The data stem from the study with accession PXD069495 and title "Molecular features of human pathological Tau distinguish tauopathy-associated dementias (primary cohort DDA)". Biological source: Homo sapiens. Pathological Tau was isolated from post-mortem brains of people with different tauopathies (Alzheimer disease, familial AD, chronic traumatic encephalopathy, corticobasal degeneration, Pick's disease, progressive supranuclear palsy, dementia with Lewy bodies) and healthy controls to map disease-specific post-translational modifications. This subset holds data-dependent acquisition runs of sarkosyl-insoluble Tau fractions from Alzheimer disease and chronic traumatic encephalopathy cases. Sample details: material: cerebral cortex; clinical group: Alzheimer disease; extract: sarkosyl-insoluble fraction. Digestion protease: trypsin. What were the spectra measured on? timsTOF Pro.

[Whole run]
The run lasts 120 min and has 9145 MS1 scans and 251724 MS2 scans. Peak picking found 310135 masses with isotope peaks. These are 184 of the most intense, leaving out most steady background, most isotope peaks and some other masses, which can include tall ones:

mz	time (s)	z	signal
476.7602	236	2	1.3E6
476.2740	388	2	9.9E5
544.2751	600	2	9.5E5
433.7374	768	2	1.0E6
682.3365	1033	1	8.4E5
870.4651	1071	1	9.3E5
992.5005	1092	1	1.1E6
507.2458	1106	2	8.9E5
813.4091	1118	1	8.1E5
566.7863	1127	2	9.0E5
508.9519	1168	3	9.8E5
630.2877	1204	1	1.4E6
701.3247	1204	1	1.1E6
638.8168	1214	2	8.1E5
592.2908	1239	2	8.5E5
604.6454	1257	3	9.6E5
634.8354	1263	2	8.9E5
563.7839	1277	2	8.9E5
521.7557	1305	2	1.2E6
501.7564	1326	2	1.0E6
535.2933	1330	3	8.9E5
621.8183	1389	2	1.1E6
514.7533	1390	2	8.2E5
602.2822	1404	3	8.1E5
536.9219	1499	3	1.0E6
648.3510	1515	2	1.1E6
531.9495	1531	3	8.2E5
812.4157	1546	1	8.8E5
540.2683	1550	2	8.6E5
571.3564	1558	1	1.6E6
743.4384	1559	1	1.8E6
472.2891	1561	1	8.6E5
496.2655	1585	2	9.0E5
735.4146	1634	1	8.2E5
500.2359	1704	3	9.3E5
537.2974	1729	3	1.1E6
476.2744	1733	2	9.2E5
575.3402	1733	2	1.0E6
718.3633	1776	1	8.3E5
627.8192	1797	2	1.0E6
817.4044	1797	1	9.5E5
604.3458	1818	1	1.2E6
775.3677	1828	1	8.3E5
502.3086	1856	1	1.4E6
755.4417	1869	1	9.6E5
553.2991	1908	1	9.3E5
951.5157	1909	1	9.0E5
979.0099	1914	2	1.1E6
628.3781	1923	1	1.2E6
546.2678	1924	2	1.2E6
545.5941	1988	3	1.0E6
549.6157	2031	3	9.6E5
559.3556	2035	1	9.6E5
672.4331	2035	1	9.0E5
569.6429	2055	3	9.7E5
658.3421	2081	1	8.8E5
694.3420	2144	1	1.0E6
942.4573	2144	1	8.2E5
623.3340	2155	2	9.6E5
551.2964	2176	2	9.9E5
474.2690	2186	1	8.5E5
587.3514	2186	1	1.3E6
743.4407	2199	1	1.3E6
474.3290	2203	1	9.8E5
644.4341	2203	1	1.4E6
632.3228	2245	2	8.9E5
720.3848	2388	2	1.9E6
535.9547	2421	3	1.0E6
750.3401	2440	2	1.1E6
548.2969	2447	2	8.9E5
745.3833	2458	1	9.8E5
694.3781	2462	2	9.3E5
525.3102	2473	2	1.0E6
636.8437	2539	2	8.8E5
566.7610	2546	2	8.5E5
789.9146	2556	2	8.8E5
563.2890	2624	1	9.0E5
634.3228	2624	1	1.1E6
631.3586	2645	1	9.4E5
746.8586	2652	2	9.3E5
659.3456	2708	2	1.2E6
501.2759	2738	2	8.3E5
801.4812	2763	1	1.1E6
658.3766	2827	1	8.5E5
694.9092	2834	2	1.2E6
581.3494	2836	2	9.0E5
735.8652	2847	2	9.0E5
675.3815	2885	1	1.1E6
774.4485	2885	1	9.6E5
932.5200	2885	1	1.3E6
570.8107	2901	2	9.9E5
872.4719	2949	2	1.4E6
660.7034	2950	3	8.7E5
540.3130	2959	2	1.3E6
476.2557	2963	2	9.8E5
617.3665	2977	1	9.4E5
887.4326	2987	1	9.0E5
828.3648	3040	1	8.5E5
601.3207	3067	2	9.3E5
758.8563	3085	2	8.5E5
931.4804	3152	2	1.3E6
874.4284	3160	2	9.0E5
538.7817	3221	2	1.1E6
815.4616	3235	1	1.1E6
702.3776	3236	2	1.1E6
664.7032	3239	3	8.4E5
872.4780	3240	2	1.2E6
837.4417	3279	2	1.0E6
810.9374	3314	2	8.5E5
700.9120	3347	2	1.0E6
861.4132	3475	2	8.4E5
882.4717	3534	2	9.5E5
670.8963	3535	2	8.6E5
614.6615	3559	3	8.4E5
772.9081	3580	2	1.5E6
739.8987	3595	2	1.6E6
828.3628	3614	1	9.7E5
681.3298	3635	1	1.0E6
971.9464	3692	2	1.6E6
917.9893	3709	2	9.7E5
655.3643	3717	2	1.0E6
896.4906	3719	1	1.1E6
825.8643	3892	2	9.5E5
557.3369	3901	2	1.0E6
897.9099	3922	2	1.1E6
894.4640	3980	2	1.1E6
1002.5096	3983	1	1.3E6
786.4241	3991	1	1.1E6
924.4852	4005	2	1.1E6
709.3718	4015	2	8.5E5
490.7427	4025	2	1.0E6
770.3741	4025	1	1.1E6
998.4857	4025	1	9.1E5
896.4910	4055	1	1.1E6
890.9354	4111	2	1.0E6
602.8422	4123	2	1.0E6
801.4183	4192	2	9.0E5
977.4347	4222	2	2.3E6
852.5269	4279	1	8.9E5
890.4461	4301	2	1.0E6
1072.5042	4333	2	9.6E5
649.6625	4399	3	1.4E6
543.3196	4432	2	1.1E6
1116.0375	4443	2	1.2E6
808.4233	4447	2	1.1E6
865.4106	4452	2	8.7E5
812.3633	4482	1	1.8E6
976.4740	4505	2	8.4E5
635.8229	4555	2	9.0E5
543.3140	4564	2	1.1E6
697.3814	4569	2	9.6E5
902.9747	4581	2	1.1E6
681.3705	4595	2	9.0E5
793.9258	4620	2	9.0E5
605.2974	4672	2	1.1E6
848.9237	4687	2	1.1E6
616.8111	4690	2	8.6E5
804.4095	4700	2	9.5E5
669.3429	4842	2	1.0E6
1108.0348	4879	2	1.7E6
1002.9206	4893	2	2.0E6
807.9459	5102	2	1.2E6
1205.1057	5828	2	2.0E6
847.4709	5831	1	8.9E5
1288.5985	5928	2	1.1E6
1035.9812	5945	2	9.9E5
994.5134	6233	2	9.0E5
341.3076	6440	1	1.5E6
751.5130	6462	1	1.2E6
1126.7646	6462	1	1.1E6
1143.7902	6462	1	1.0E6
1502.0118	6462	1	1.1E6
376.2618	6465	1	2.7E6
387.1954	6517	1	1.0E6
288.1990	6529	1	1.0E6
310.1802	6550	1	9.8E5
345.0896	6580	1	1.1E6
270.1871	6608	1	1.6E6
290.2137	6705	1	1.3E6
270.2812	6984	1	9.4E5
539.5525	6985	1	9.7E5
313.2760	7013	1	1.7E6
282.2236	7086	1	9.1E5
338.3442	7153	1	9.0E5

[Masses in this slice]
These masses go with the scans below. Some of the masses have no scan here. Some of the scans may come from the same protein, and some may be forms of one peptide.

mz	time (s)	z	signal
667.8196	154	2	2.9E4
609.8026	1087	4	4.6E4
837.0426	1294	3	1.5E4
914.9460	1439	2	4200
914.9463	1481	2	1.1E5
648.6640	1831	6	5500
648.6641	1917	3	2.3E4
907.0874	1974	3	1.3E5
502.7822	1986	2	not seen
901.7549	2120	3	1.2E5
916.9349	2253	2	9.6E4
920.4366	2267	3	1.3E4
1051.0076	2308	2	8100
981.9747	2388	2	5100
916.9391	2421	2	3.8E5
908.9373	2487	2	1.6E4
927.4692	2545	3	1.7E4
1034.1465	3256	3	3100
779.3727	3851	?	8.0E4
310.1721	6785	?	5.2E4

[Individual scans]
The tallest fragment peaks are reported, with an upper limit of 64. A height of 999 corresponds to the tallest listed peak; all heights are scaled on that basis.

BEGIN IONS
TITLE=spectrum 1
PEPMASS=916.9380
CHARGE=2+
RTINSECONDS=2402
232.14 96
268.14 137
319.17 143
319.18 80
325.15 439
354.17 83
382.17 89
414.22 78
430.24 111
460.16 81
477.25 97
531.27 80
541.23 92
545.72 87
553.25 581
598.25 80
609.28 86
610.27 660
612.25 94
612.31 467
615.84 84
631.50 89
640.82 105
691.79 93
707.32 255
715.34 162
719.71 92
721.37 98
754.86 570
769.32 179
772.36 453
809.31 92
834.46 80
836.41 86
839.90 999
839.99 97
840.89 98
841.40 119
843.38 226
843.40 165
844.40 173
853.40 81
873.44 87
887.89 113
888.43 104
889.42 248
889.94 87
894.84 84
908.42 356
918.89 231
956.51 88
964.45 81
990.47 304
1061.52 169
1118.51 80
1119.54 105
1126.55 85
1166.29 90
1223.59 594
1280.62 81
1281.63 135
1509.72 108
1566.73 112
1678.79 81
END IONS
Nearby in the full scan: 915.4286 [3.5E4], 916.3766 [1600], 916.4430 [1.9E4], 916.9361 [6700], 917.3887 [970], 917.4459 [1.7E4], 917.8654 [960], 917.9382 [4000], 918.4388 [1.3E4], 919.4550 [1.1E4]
Call: GPP(ox)GPMGPP(ox)GLAGPP(ox)GESGR (70%)
From: Collagen alpha-1(I) chain (COL1A1, P02452), if the peptide is right
Matched peaks: 232.14 (y2), 319.18 (y3), 325.15 (b4), 541.23 (internal PP(ox)GESG), 553.25 (b6), 610.27 (b7), 612.31 (y13(2+)), 640.82 (y14(2+)), 707.32 (b8), 715.34 (y7), 754.86 (y16(2+)), 772.36 (y8), 839.90 (y18(2+)), 843.40 (y9), 844.40 (y9+i), 888.43 (y19(2+)), 908.42 (precursor-NH3(2+)), 990.47 (b11), 1061.52 (b12), 1118.51 (b13), 1126.55 (y12), 1223.59 (y13), 1280.62 (y14), 1678.79 (y18)

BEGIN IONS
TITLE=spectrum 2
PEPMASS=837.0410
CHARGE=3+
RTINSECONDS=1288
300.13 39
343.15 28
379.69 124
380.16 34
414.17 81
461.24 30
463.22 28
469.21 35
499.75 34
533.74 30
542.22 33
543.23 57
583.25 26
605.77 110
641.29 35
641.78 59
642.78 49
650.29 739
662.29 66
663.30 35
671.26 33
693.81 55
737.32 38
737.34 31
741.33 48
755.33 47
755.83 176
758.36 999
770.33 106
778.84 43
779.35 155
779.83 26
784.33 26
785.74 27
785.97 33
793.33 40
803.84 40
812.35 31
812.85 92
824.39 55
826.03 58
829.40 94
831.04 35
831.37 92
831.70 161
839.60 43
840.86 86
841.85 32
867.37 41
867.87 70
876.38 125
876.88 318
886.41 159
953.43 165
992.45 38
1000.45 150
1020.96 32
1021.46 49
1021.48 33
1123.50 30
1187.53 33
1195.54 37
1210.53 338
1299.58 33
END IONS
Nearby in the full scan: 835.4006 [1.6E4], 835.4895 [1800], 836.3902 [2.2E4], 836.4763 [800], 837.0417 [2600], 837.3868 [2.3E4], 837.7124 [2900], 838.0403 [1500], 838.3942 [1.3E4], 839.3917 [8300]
Call: GDAGPAGP(ox)KGEP(ox)GSP(ox)GENGAP(ox)GQMGPR (25%); or GDAGPAGP(ox)KGEP(ox)GSP(ox)GENGAPGQM(ox)GPR (5%)
From: Collagen alpha-1(I) chain (COL1A1, P02452), if the peptide is right
Matched peaks for the leading candidate: 379.69 (y7(2+)), 380.16 (b5-H2O), 533.74 (b12(2+)), 542.22 (internal P(ox)GENGA), 605.77 (b14(2+)), 641.29 (y13-H2O(2+)), 641.78 (y13-NH3(2+)), 650.29 (y13(2+)), 662.29 (b15(2+)), 693.81 (y14(2+)), 741.33 (y7-NH3), 755.33 (b17(2+)), 758.36 (y7), 770.33 (y16-NH3(2+)), 778.84 (y16(2+)), 803.84 (b18-NH3(2+)), 812.35 (b18(2+)), 824.39 (b10), 829.40 (y8), 831.04 (precursor-H2O(3+)), 831.37 (precursor-NH3(3+)), 831.70 (precursor-NH3(3+)+i), 840.86 (b19(2+)), 867.37 (b20-H2O(2+)), 867.87 (b20-NH3(2+)), 876.38 (b20(2+)), 886.41 (y9), 953.43 (b11), 992.45 (y20(2+)), 1000.45 (y10), 1020.96 (y21(2+)), 1021.46 (y21(2+)+i), 1123.50 (b13), 1210.53 (b14), 1299.58 (y13)

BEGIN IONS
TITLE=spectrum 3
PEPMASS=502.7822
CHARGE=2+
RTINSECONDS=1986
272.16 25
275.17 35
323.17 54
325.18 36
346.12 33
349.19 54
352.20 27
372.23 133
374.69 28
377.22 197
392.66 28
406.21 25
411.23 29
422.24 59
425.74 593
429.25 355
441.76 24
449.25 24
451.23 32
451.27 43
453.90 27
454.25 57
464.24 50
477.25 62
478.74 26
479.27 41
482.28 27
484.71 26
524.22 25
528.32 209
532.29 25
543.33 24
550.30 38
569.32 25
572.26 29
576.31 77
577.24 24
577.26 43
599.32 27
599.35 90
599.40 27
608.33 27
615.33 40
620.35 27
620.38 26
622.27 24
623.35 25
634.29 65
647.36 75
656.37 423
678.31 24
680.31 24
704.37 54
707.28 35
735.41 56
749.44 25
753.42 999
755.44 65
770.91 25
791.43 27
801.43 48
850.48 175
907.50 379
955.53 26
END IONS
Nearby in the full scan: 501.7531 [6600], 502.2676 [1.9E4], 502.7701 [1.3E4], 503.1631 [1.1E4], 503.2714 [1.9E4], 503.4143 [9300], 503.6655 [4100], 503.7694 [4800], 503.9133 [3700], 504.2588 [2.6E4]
Call: PGPPGAVGPAGK (99%)
From: Collagen alpha-1(I) chain (COL1A1, P02452)
Matched peaks: 275.17 (y3), 349.19 (b4), 372.23 (y4), 377.22 (y9(2+)), 406.21 (b5), 422.24 (internal PPGAV), 425.74 (y10(2+)), 429.25 (y5), 449.25 (a6), 454.25 (y11(2+)), 477.25 (b6), 528.32 (y6), 576.31 (b7), 599.35 (y7), 615.33 (b8-H2O), 656.37 (y8), 753.42 (y9), 801.43 (b10), 850.48 (y10), 907.50 (y11)

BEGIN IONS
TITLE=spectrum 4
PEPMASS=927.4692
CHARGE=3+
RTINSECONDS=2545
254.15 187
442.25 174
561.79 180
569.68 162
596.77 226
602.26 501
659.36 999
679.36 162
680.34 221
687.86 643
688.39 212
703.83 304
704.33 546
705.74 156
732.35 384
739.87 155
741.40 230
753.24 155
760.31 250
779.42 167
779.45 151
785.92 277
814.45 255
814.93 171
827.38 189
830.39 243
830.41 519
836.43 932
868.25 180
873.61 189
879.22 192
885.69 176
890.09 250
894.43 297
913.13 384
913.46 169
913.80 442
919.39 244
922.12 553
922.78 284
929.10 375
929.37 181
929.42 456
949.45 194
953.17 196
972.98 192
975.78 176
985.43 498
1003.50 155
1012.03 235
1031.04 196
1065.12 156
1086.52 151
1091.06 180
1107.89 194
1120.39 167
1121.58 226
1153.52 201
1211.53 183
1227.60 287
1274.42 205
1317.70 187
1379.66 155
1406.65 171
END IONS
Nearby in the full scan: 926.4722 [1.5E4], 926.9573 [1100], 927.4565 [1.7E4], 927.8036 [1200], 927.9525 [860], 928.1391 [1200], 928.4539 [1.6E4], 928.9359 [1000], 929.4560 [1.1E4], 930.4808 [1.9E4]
Call: SGDRGETGPAGPAGPVGPVGAR(cit)GPAGPQGPR (40%)
From: Collagen alpha-1(I) chain (COL1A1, P02452), if the peptide is right
Matched peaks: 596.77 (b14-H2O(2+)), 602.26 (b6), 659.36 (y14(2+)), 679.36 (y15-NH3(2+)), 687.86 (y15(2+)), 703.83 (b16(2+)), 732.35 (b17(2+)), 760.31 (b8), 779.42 (y8), 785.92 (y17(2+)), 814.45 (y18(2+)), 830.41 (b19(2+)), 836.43 (y9), 894.43 (b21(2+)), 972.98 (b22(2+)), 985.43 (b11), 1031.04 (y24-NH3(2+)), 1121.58 (y12), 1153.52 (b13), 1317.70 (y14), 1406.65 (b16)

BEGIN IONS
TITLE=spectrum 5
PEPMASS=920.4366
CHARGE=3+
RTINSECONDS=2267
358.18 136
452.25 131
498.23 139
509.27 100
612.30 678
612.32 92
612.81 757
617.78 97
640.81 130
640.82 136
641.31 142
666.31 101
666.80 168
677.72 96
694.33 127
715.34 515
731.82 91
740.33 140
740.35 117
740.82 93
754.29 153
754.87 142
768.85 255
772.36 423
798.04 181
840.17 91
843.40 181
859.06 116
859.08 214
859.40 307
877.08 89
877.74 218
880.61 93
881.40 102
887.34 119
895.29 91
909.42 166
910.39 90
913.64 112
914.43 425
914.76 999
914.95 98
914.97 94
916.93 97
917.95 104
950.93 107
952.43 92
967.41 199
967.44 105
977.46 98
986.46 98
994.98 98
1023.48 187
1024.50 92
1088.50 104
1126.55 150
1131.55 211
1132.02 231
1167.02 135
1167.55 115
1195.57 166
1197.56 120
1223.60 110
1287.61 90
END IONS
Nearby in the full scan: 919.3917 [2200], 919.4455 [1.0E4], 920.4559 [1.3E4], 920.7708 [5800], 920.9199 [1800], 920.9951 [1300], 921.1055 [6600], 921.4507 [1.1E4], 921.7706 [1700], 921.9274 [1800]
Call: QGPSGASGERGPP(ox)GPMGPP(ox)GLAGPP(ox)GESGR (30%)
From: Collagen alpha-1(I) chain (COL1A1, P02452), if the peptide is right
Matched peaks: 358.18 (y7(2+)), 498.23 (b6), 509.27 (internal PP(ox)GLAG), 612.30 (y13(2+)), 612.81 (y13(2+)+i), 617.78 (b14-NH3(2+)), 640.82 (y14(2+)), 666.31 (b15-NH3(2+)), 715.34 (y7), 731.82 (b16-NH3(2+)), 740.33 (b16(2+)), 754.29 (b9-NH3), 754.87 (y16(2+)), 768.85 (b17(2+)), 772.36 (y8), 843.40 (y9), 877.74 (y29(3+)), 909.42 (b10-H2O), 910.39 (b10-NH3), 914.43 (precursor-H2O(3+)), 914.76 (precursor-NH3(3+)), 916.93 (y20(2+)), 967.41 (b11-NH3), 986.46 (y21-NH3(2+)), 994.98 (y21(2+)), 1126.55 (y12), 1131.55 (y24(2+)), 1195.57 (y26(2+)), 1223.60 (y13), 1287.61 (y28(2+))

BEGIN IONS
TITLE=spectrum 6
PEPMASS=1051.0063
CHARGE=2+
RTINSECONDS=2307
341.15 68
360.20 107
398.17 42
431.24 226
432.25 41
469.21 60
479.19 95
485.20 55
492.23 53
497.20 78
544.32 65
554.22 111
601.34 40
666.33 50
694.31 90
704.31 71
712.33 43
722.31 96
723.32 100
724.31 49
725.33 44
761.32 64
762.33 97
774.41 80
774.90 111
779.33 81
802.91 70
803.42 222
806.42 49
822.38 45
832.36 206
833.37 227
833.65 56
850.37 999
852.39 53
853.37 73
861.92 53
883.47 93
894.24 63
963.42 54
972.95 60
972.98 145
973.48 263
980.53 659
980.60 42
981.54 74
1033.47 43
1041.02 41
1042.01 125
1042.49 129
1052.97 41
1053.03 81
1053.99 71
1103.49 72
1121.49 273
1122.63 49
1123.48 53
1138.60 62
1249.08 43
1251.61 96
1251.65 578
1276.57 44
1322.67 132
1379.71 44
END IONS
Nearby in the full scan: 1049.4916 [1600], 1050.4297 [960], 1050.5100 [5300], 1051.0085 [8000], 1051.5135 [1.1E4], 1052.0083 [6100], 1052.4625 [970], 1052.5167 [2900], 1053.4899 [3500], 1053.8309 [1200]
Call: (fo)-GSPGADGPAGAPGTPGPQGIAGQR (30%)
From: Collagen alpha-1(I) chain (COL1A1, P02452), if the peptide is right
Matched peaks: 341.15 (internal PGAD), 360.20 (y3), 398.17 (b5), 431.24 (y4), 544.32 (y5), 601.34 (y6), 883.47 (y9), 963.42 (b12), 980.53 (y10), 1042.01 (precursor-H2O(2+)), 1042.49 (precursor-NH3(2+)), 1103.49 (b14-H2O), 1121.49 (b14), 1138.60 (y12)

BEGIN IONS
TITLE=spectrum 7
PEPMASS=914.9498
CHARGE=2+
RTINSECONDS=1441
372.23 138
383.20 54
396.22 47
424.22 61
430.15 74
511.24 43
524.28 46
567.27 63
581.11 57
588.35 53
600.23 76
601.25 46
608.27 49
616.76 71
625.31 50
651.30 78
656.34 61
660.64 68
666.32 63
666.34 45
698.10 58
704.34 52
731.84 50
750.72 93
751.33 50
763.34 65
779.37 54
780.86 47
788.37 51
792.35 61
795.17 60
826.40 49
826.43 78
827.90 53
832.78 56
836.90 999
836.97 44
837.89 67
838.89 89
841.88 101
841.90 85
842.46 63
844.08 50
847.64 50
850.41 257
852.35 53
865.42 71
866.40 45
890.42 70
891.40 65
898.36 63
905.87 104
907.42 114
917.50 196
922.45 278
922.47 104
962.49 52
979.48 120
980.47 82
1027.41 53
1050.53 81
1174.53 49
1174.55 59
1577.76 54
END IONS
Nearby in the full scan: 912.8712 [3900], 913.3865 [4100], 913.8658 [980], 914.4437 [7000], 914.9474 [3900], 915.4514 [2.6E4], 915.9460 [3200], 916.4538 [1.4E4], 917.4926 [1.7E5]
Call: VGPP(ox)GPSGNAGPP(ox)GP(ox)P(ox)GPAGK (20%); or VGPP(ox)GPSGNAGP(ox)P(ox)GPP(ox)GPAGK (10%)
From: Collagen alpha-1(I) chain (COL1A1, P02452), if the peptide is right
Matched peaks for the leading candidate: 372.23 (y4), 424.22 (b5), 731.84 (y17(2+)), 779.37 (b9), 788.37 (y18(2+)), 827.90 (y19-H2O(2+)), 836.90 (y19(2+)), 850.41 (b10), 865.42 (y20(2+)), 890.42 (b11-NH3), 907.42 (b11), 922.45 (y10), 979.48 (y11), 1050.53 (y12), 1174.55 (b14)

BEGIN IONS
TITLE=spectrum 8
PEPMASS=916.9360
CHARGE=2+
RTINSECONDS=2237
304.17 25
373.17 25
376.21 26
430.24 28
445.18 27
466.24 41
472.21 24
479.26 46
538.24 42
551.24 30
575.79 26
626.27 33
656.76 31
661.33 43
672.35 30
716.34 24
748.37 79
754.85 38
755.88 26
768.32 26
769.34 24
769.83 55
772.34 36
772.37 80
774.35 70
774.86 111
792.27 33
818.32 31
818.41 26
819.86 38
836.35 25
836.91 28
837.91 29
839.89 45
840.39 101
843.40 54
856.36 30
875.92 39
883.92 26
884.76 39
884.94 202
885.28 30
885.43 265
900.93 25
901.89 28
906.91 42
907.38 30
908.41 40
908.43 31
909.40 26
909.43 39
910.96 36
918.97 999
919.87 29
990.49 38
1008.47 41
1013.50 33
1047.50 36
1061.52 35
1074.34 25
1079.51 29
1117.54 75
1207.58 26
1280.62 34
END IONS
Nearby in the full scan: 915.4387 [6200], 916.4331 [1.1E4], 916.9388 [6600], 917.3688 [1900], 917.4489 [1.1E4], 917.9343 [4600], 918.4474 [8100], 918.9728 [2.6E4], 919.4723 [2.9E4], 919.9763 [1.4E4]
Call: unassigned

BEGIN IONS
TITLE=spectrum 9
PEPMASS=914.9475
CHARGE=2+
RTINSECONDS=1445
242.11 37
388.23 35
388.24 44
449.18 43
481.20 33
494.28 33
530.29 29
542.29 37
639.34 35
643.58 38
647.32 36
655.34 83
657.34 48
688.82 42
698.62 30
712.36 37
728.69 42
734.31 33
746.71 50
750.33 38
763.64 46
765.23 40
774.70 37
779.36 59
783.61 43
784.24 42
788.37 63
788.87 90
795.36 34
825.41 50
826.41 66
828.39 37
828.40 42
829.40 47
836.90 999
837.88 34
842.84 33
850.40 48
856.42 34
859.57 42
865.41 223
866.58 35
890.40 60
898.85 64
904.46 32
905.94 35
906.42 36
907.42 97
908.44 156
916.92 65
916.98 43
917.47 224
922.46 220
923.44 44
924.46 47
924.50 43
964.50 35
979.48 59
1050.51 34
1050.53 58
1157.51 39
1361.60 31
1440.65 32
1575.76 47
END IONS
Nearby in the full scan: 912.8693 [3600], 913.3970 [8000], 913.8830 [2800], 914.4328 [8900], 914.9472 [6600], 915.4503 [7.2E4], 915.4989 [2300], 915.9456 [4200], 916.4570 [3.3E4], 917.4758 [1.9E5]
Call: VGPP(ox)GPSGNAGPP(ox)GP(ox)P(ox)GPAGK (45%); or VGPP(ox)GPSGNAGPP(ox)GP(ox)PGP(ox)AGK (10%); or VGPP(ox)GPSGNAGPP(ox)GPP(ox)GP(ox)AGK (10%)
From: Collagen alpha-1(I) chain (COL1A1, P02452), if the peptide is right
Matched peaks for the leading candidate: 242.11 (internal GPS), 542.29 (y6), 647.32 (b8-H2O), 655.34 (y7), 712.36 (y8), 779.36 (b9), 788.37 (y18(2+)), 788.87 (y18(2+)+i), 825.41 (y9), 828.39 (y19-NH3(2+)), 836.90 (y19(2+)), 850.40 (b10), 856.42 (y20-H2O(2+)), 865.41 (y20(2+)), 890.40 (b11-NH3), 905.94 (precursor-H2O(2+)), 906.42 (precursor-NH3(2+)), 907.42 (b11), 922.46 (y10), 979.48 (y11), 1050.53 (y12), 1157.51 (b14-NH3), 1440.65 (b17-NH3), 1575.76 (y18)

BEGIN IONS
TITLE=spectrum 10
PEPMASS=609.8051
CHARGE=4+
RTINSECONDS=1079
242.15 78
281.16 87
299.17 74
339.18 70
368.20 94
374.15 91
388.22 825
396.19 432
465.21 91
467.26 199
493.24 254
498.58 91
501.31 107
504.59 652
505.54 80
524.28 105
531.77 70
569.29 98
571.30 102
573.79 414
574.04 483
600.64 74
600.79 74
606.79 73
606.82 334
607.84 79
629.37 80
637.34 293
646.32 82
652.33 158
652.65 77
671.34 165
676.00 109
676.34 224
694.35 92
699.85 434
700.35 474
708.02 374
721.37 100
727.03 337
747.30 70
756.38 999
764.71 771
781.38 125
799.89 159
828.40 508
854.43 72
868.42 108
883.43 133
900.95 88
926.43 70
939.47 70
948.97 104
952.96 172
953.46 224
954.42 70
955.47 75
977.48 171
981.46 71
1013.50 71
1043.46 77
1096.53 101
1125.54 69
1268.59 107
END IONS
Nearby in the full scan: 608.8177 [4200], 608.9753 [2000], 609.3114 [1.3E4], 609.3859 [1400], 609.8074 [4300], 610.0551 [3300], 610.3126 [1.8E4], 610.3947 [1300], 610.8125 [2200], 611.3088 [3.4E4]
Call: GSP(ox)GPAGP(ox)KGSP(ox)GEAGRP(ox)GEAGLP(ox)GAK (70%)
From: Collagen alpha-1(I) chain (COL1A1, P02452), if the peptide is right
Matched peaks: 242.15 (internal P(ox)K), 299.17 (internal GP(ox)K), 388.22 (y4), 396.19 (internal P(ox)GPAG), 465.21 (b6-H2O), 467.26 (internal PAGP(ox)K), 501.31 (y5), 504.59 (y16(3+)), 524.28 (internal PAGP(ox)KG), 571.30 (y12(2+)), 573.79 (y25(4+)), 574.04 (y25(4+)+i), 606.82 (y13(2+)), 629.37 (y7), 671.34 (y14(2+)), 699.85 (y15(2+)), 700.35 (y15(2+)+i), 708.02 (y23(3+)), 727.03 (y24(3+)), 756.38 (y16(2+)), 764.71 (y25(3+)), 781.38 (b9), 799.89 (y17(2+)), 828.40 (y18(2+)), 883.43 (y19-H2O(2+)), 948.97 (y20(2+)), 977.48 (y21(2+))

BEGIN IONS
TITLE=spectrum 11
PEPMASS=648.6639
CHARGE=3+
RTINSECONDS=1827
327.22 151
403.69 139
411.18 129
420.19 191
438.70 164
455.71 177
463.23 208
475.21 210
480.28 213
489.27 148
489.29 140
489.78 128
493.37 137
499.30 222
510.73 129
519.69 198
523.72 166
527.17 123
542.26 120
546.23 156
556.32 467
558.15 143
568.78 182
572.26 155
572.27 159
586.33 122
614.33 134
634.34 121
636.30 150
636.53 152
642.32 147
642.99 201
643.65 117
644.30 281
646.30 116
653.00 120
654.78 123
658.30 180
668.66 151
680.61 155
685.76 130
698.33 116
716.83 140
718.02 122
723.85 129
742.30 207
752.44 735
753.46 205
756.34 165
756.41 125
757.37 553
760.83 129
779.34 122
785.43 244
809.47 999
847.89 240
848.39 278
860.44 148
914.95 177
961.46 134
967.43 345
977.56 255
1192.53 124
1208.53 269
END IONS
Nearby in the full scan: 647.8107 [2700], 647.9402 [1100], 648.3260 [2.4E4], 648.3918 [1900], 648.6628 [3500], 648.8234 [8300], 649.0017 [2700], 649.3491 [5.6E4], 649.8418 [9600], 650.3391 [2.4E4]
Call: SGDRGET(-h2o)GPAGPAGPVGPVGAR (15%); or S(-h2o)GDRGETGPAGPAGPVGPVGAR (10%); or SGD(-h2o)RGETGPAGPAGPVGPVGAR (10%); or SGDRGE(-h2o)TGPAGPAGPVGPVGAR (5%)
From: Collagen alpha-1(I) chain (COL1A1, P02452), if the peptide is right
Matched peaks for the leading candidate: 411.18 (b9-H2O(2+)), 420.19 (b9(2+)), 455.71 (b10(2+)), 475.21 (b11-H2O(2+)), 489.27 (y11(2+)), 499.30 (y5), 556.32 (y6), 636.30 (b15-H2O(2+)), 642.99 (precursor-NH3(3+)), 742.30 (b8), 752.44 (y8), 809.47 (y9), 967.43 (b11), 977.56 (y11), 1192.53 (b14)

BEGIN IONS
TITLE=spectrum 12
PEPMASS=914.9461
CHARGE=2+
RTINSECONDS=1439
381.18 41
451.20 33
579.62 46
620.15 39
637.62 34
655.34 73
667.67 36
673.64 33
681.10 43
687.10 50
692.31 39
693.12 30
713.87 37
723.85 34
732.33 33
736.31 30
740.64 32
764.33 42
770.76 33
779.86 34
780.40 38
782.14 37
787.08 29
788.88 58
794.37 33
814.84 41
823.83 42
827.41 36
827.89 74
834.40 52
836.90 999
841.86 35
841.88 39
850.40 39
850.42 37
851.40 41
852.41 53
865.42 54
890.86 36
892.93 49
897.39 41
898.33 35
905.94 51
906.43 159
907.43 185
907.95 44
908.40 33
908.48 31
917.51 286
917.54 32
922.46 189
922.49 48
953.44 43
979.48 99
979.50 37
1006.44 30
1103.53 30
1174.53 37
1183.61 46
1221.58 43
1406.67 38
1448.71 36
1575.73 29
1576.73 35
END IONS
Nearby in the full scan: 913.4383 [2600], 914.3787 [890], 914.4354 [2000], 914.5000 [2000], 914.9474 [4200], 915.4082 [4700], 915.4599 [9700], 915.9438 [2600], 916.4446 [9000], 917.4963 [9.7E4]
Call: VGPP(ox)GPSGNAGPP(ox)GP(ox)P(ox)GPAGK (15%); or VGPP(ox)GPSGNAGPP(ox)GPP(ox)GP(ox)AGK (15%)
From: Collagen alpha-1(I) chain (COL1A1, P02452), if the peptide is right
Matched peaks for the leading candidate: 381.18 (internal PP(ox)GP(ox)), 655.34 (y7), 779.86 (y18-NH3(2+)), 827.89 (y19-H2O(2+)), 836.90 (y19(2+)), 850.40 (b10), 851.40 (b10+i), 865.42 (y20(2+)), 905.94 (precursor-H2O(2+)), 906.43 (precursor-NH3(2+)), 907.43 (b11), 922.46 (y10), 979.48 (y11), 1174.53 (b14), 1221.58 (y14), 1575.73 (y18), 1576.73 (y18+i)

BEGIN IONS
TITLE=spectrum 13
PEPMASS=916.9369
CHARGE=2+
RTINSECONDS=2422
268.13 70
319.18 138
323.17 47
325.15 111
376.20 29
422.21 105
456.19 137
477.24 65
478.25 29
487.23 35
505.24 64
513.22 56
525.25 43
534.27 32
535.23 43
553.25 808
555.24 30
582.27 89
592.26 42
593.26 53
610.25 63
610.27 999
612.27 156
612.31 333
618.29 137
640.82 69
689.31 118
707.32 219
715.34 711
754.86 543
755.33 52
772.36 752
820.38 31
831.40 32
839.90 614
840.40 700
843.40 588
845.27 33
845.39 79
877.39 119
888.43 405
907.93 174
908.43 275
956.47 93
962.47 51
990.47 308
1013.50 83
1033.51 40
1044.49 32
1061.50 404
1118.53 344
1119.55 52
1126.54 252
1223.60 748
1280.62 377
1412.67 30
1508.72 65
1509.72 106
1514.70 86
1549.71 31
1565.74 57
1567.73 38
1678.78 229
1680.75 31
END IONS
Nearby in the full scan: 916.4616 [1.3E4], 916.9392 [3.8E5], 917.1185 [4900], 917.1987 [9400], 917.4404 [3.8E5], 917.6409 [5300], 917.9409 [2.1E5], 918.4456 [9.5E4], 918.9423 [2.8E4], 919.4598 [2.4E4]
Call: GPP(ox)GPMGPP(ox)GLAGPP(ox)GESGR (75%)
From: Collagen alpha-1(I) chain (COL1A1, P02452), if the peptide is right
Matched peaks: 268.13 (b3), 319.18 (y3), 325.15 (b4), 422.21 (b5), 456.19 (internal P(ox)GPMG), 487.23 (y5-H2O), 505.24 (y5), 525.25 (a6), 535.23 (b6-H2O), 553.25 (b6), 582.27 (a7), 592.26 (b7-H2O), 610.27 (b7), 612.31 (y13(2+)), 618.29 (y6), 640.82 (y14(2+)), 689.31 (b8-H2O), 707.32 (b8), 715.34 (y7), 754.86 (y16(2+)), 755.33 (y8-NH3), 772.36 (y8), 820.38 (b9), 831.40 (y18-NH3(2+)), 839.90 (y18(2+)), 840.40 (y18(2+)+i), 843.40 (y9), 877.39 (b10), 888.43 (y19(2+)), 907.93 (precursor-H2O(2+)), 908.43 (precursor-NH3(2+)), 956.47 (y10), 990.47 (b11), 1013.50 (y11), 1033.51 (a12), 1061.50 (b12), 1118.53 (b13), 1126.54 (y12), 1223.60 (y13), 1280.62 (y14), 1508.72 (y16), 1509.72 (y16+i), 1514.70 (b17), 1565.74 (y17), 1678.78 (y18)

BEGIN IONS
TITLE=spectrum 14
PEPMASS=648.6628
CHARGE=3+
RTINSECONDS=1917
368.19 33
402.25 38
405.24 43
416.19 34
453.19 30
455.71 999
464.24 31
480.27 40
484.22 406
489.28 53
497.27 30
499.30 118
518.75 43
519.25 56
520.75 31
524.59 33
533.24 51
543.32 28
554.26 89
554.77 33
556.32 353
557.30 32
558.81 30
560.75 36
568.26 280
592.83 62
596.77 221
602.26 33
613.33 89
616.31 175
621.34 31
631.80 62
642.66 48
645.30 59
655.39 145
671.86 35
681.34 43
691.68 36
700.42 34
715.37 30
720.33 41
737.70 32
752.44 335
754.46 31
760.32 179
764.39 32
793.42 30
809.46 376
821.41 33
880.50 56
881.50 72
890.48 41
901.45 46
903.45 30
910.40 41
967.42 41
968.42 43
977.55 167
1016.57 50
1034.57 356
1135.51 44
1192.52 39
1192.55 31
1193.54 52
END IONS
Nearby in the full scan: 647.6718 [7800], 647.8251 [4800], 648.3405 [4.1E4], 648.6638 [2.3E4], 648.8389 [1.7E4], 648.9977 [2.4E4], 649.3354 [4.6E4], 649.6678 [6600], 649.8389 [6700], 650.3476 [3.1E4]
Call: no confident match

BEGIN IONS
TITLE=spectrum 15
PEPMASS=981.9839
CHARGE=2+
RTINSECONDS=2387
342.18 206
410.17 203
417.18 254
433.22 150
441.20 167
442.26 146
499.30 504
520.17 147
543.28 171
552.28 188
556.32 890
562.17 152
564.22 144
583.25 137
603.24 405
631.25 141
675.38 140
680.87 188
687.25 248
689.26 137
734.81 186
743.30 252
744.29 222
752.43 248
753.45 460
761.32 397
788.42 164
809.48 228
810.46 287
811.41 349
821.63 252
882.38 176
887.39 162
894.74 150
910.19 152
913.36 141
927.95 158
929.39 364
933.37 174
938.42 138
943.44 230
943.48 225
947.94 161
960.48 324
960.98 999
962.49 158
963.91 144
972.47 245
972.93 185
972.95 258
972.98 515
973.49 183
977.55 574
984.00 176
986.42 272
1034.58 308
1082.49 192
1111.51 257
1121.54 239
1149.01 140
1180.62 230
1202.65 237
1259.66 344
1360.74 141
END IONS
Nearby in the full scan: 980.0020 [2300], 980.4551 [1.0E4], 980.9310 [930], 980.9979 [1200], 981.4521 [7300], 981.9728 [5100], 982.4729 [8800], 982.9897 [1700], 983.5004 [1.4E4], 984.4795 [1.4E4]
Call: SGDR(cit)GETGPAGPAGPVGPVGAR (40%)
From: Collagen alpha-1(I) chain (COL1A1, P02452), if the peptide is right
Matched peaks: 417.18 (b4), 499.30 (y5), 556.32 (y6), 603.24 (b6), 680.87 (y16(2+)), 687.25 (b7-NH3), 743.30 (b8-H2O), 744.29 (b8-NH3), 752.43 (y8), 761.32 (b8), 809.48 (y9), 929.39 (b10), 972.98 (precursor-H2O(2+)), 977.55 (y11), 986.42 (b11), 1034.58 (y12), 1202.65 (y14), 1259.66 (y15), 1360.74 (y16)

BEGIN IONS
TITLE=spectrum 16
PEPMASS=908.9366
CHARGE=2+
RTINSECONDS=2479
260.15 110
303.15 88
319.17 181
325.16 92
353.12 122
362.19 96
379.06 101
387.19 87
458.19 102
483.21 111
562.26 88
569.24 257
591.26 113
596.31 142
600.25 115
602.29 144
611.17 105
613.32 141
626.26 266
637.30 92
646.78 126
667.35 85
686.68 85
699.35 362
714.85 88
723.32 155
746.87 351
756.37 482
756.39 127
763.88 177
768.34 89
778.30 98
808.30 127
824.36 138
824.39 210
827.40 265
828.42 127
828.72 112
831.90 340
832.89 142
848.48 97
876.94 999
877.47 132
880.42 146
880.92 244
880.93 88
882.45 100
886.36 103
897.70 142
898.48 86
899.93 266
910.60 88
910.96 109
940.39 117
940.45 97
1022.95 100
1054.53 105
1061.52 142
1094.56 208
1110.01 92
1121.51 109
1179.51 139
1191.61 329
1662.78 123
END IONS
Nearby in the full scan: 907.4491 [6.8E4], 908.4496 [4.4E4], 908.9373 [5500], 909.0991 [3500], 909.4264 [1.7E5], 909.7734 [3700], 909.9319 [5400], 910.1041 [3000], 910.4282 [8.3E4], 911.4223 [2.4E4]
Call: no confident match

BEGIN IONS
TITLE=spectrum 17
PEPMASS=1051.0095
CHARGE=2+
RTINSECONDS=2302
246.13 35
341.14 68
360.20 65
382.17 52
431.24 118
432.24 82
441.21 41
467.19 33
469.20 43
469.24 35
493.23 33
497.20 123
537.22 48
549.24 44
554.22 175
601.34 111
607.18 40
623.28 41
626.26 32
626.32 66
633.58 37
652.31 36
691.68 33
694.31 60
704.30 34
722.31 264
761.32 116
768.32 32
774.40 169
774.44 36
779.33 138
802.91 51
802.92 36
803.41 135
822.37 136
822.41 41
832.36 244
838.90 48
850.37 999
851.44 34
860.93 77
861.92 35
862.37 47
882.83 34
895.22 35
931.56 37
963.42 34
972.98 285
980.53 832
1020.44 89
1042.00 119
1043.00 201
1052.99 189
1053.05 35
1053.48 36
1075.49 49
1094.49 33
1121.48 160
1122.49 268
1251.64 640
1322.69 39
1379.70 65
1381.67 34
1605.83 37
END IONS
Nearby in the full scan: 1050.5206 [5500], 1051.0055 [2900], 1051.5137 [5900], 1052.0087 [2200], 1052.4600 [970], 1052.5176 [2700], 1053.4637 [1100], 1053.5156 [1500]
Call: (fo)-GSPGADGPAGAPGTPGPQGIAGQR (30%)
From: Collagen alpha-1(I) chain (COL1A1, P02452), if the peptide is right
Matched peaks: 341.14 (internal PGAD), 360.20 (y3), 601.34 (y6), 963.42 (b12), 980.53 (y10), 1020.44 (b13), 1042.00 (precursor-H2O(2+)), 1121.48 (b14)

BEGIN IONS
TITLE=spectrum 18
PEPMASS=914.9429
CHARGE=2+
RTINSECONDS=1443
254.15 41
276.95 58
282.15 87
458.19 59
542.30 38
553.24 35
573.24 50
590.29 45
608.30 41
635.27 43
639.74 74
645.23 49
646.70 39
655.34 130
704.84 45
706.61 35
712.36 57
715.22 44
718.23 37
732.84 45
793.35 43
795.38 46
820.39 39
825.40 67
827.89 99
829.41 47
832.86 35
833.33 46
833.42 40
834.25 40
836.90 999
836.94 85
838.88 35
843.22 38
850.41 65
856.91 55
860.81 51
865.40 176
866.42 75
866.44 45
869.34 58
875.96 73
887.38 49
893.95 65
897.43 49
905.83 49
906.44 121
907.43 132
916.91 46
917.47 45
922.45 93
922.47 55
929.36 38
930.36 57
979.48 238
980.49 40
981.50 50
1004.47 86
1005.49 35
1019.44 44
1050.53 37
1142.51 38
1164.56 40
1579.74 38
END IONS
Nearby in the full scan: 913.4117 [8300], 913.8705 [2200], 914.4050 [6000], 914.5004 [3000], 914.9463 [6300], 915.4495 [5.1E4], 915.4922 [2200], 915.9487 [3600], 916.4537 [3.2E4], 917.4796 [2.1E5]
Call: VGPP(ox)GPSGNAGPP(ox)GP(ox)P(ox)GPAGK (50%); or VGPP(ox)GPSGNAGPP(ox)GPP(ox)GP(ox)AGK (10%)
From: Collagen alpha-1(I) chain (COL1A1, P02452), if the peptide is right
Matched peaks for the leading candidate: 254.15 (b3), 542.30 (y6), 590.29 (b7-H2O), 608.30 (b7), 655.34 (y7), 712.36 (y8), 825.40 (y9), 827.89 (y19-H2O(2+)), 836.90 (y19(2+)), 850.41 (b10), 856.91 (y20-NH3(2+)), 865.40 (y20(2+)), 906.44 (precursor-NH3(2+)), 907.43 (b11), 922.47 (y10), 979.48 (y11), 1004.47 (b12), 1050.53 (y12), 1164.56 (y13)

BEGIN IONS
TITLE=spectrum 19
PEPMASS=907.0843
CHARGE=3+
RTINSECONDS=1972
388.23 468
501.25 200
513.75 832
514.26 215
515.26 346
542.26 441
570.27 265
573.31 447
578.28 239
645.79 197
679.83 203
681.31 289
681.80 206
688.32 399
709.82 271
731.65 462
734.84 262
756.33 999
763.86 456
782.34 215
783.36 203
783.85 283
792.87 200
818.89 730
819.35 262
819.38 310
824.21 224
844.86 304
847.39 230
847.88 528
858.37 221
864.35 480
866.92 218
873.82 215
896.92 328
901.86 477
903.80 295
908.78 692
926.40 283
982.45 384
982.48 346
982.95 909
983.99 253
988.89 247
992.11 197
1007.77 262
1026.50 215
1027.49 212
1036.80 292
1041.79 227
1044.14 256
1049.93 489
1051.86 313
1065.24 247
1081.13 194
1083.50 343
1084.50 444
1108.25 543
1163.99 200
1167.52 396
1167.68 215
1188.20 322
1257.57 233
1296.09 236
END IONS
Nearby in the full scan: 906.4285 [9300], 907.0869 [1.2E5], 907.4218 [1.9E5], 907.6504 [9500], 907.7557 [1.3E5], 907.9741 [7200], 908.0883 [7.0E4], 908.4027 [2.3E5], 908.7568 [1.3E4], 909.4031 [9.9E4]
Call: GAP(ox)GDRGEP(ox)GPP(ox)GPAGFAGPP(ox)GADGQP(ox)GAK (35%)
From: Collagen alpha-1(I) chain (COL1A1, P02452), if the peptide is right
Matched peaks: 388.23 (y4), 513.75 (y11(2+)), 542.26 (y12(2+)), 570.27 (b6), 573.31 (y6), 645.79 (b14(2+)), 679.83 (y15(2+)), 681.31 (b15(2+)), 688.32 (y7), 709.82 (b16(2+)), 756.33 (b8), 763.86 (y17(2+)), 783.36 (b17(2+)), 783.85 (y18-NH3(2+)), 818.89 (b18(2+)), 847.39 (b19(2+)), 926.40 (b10), 982.45 (y22(2+)), 1026.50 (y11), 1083.50 (y12), 1084.50 (y12+i), 1296.09 (y28(2+))

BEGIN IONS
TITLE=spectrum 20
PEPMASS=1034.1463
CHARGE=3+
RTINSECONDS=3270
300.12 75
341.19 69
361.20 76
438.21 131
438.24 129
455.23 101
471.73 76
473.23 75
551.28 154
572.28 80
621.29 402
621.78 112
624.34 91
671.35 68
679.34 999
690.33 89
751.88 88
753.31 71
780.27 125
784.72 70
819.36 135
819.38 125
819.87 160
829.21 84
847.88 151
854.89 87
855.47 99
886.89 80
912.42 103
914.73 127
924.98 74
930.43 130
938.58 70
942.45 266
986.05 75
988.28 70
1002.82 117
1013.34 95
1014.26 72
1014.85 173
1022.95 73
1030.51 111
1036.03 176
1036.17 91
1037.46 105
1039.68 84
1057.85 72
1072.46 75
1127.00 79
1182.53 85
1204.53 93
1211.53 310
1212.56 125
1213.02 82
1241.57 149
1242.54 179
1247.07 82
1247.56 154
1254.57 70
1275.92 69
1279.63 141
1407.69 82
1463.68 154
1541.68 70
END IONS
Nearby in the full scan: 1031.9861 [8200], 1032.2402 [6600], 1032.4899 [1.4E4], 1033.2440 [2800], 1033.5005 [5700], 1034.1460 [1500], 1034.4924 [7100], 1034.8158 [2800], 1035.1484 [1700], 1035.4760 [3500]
Call: GLP(ox)GPP(ox)GAP(ox)GPQGFQGPP(ox)GEP(ox)GEP(ox)GASGPMGPR (35%)
From: Collagen alpha-1(I) chain (COL1A1, P02452), if the peptide is right
Matched peaks: 438.24 (b5), 471.73 (y10(2+)), 551.28 (b6), 621.29 (y13(2+)), 679.34 (b8), 819.36 (y17(2+)), 819.87 (y17(2+)+i), 847.88 (y18(2+)), 942.45 (y10), 1211.53 (y25(2+)), 1241.57 (y13), 1247.07 (y26(2+)), 1247.56 (y26(2+)+i), 1463.68 (b16)

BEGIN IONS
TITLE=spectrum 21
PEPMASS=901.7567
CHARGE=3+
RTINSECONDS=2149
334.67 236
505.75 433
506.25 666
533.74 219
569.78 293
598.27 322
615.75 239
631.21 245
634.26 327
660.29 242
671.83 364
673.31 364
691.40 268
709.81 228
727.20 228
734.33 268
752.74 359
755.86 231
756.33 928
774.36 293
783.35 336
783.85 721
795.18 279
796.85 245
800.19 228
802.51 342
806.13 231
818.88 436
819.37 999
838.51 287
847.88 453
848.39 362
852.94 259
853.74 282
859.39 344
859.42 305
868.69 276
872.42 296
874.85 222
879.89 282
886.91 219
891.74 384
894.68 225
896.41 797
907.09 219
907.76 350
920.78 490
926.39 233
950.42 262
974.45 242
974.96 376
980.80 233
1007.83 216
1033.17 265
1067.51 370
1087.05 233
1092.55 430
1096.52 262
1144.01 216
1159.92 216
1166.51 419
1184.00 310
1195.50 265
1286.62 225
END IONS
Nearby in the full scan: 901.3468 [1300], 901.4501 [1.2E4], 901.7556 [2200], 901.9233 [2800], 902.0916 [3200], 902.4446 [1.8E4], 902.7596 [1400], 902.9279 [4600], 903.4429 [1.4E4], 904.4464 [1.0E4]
Call: GAP(ox)GDRGEP(ox)GPP(ox)GPAGFAGPP(ox)GADGQPGAK (20%); or GAP(ox)GDRGEP(ox)GPP(ox)GPAGFAGPPGADGQP(ox)GAK (15%)
From: Collagen alpha-1(I) chain (COL1A1, P02452), if the peptide is right
Matched peaks for the leading candidate: 505.75 (y11(2+)), 569.78 (y13(2+)), 671.83 (y15(2+)), 709.81 (b16(2+)), 755.86 (y17(2+)), 756.33 (b8), 774.36 (b17-H2O(2+)), 783.35 (b17(2+)), 818.88 (b18(2+)), 886.91 (b20-H2O(2+)), 896.41 (y10-NH3), 926.39 (b10), 974.45 (y22(2+)), 974.96 (y22(2+)+i), 1067.51 (y12), 1166.51 (b26(2+))

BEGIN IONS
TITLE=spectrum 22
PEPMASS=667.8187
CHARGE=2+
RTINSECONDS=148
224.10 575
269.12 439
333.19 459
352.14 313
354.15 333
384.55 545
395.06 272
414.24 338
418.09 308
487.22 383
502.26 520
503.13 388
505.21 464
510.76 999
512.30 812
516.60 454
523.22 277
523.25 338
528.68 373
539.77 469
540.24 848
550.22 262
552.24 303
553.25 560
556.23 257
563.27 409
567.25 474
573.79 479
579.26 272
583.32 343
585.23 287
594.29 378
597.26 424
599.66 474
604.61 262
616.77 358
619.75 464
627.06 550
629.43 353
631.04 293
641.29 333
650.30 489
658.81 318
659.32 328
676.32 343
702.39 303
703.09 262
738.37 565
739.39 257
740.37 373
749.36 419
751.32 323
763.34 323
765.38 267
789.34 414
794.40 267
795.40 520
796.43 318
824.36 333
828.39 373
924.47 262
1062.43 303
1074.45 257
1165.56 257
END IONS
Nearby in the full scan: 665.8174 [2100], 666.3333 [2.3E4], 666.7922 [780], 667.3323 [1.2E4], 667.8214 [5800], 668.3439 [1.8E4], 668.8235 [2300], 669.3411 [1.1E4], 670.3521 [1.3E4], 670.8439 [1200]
Call: GP(ox)SGPQGP(ox)GGPP(ox)GPK (35%)
From: Collagen alpha-1(I) chain (COL1A1, P02452), if the peptide is right
Matched peaks: 414.24 (y4), 502.26 (y11-NH3(2+)), 510.76 (y11(2+)), 523.22 (b6-NH3), 540.24 (b6), 573.79 (y13-H2O(2+)), 579.26 (b7-H2O), 597.26 (b7), 658.81 (precursor-H2O(2+)), 738.37 (y8), 795.40 (y9), 824.36 (b10), 1074.45 (b13-NH3)

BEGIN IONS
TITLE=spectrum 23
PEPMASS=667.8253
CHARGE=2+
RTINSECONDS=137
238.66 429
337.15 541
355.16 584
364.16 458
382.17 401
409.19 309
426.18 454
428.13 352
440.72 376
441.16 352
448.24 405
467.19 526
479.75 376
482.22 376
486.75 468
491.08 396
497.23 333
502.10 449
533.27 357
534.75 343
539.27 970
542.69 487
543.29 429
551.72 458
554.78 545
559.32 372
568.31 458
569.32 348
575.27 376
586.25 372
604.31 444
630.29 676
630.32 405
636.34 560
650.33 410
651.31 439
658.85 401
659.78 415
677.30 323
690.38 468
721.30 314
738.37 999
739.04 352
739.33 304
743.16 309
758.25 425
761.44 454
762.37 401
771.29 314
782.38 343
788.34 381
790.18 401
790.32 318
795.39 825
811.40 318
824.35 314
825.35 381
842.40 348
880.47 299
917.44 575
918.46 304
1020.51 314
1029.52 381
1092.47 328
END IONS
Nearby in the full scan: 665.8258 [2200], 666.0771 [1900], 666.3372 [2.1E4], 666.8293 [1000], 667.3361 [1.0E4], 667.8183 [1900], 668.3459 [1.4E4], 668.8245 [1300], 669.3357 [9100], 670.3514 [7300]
Call: GP(ox)SGPQGP(ox)GGPP(ox)GPK (35%)
From: Collagen alpha-1(I) chain (COL1A1, P02452), if the peptide is right
Matched peaks: 539.27 (y12(2+)), 568.31 (y6), 630.29 (y14-H2O(2+)), 738.37 (y8), 795.39 (y9), 824.35 (b10), 1020.51 (y11)

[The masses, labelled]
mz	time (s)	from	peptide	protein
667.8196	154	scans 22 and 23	GP(ox)SGPQGP(ox)GGPP(ox)GPK (only a guess)	COL1A1, if the peptide is right
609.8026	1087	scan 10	GSP(ox)GPAGP(ox)KGSP(ox)GEAGRP(ox)GEAGLP(ox)GAK (uncertain)	COL1A1, if the peptide is right
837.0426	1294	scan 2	GDAGPAGP(ox)KGEP(ox)GSP(ox)GENGAP(ox)GQMGPR (only a guess)	COL1A1, if the peptide is right
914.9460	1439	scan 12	VGPP(ox)GPSGNAGPP(ox)GP(ox)P(ox)GPAGK (only a guess)	COL1A1, if the peptide is right
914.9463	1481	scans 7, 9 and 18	VGPP(ox)GPSGNAGPP(ox)GP(ox)P(ox)GPAGK (uncertain)	COL1A1, if the peptide is right
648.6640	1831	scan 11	SGDRGET(-h2o)GPAGPAGPVGPVGAR (only a guess)	COL1A1, if the peptide is right
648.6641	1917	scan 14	unknown	-
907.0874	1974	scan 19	GAP(ox)GDRGEP(ox)GPP(ox)GPAGFAGPP(ox)GADGQP(ox)GAK (only a guess)	COL1A1, if the peptide is right
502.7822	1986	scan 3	PGPPGAVGPAGK	COL1A1
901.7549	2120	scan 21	GAP(ox)GDRGEP(ox)GPP(ox)GPAGFAGPP(ox)GADGQPGAK (only a guess)	COL1A1, if the peptide is right
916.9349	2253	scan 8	unknown	-
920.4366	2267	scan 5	QGPSGASGERGPP(ox)GPMGPP(ox)GLAGPP(ox)GESGR (only a guess)	COL1A1, if the peptide is right
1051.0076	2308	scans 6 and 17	(fo)-GSPGADGPAGAPGTPGPQGIAGQR (only a guess)	COL1A1, if the peptide is right
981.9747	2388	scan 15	SGDR(cit)GETGPAGPAGPVGPVGAR (only a guess)	COL1A1, if the peptide is right
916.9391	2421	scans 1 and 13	GPP(ox)GPMGPP(ox)GLAGPP(ox)GESGR (uncertain)	COL1A1, if the peptide is right
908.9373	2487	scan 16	unknown	-
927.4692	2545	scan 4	SGDRGETGPAGPAGPVGPVGAR(cit)GPAGPQGPR (only a guess)	COL1A1, if the peptide is right
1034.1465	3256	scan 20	GLP(ox)GPP(ox)GAP(ox)GPQGFQGPP(ox)GEP(ox)GEP(ox)GASGPMGPR (only a guess)	COL1A1, if the peptide is right
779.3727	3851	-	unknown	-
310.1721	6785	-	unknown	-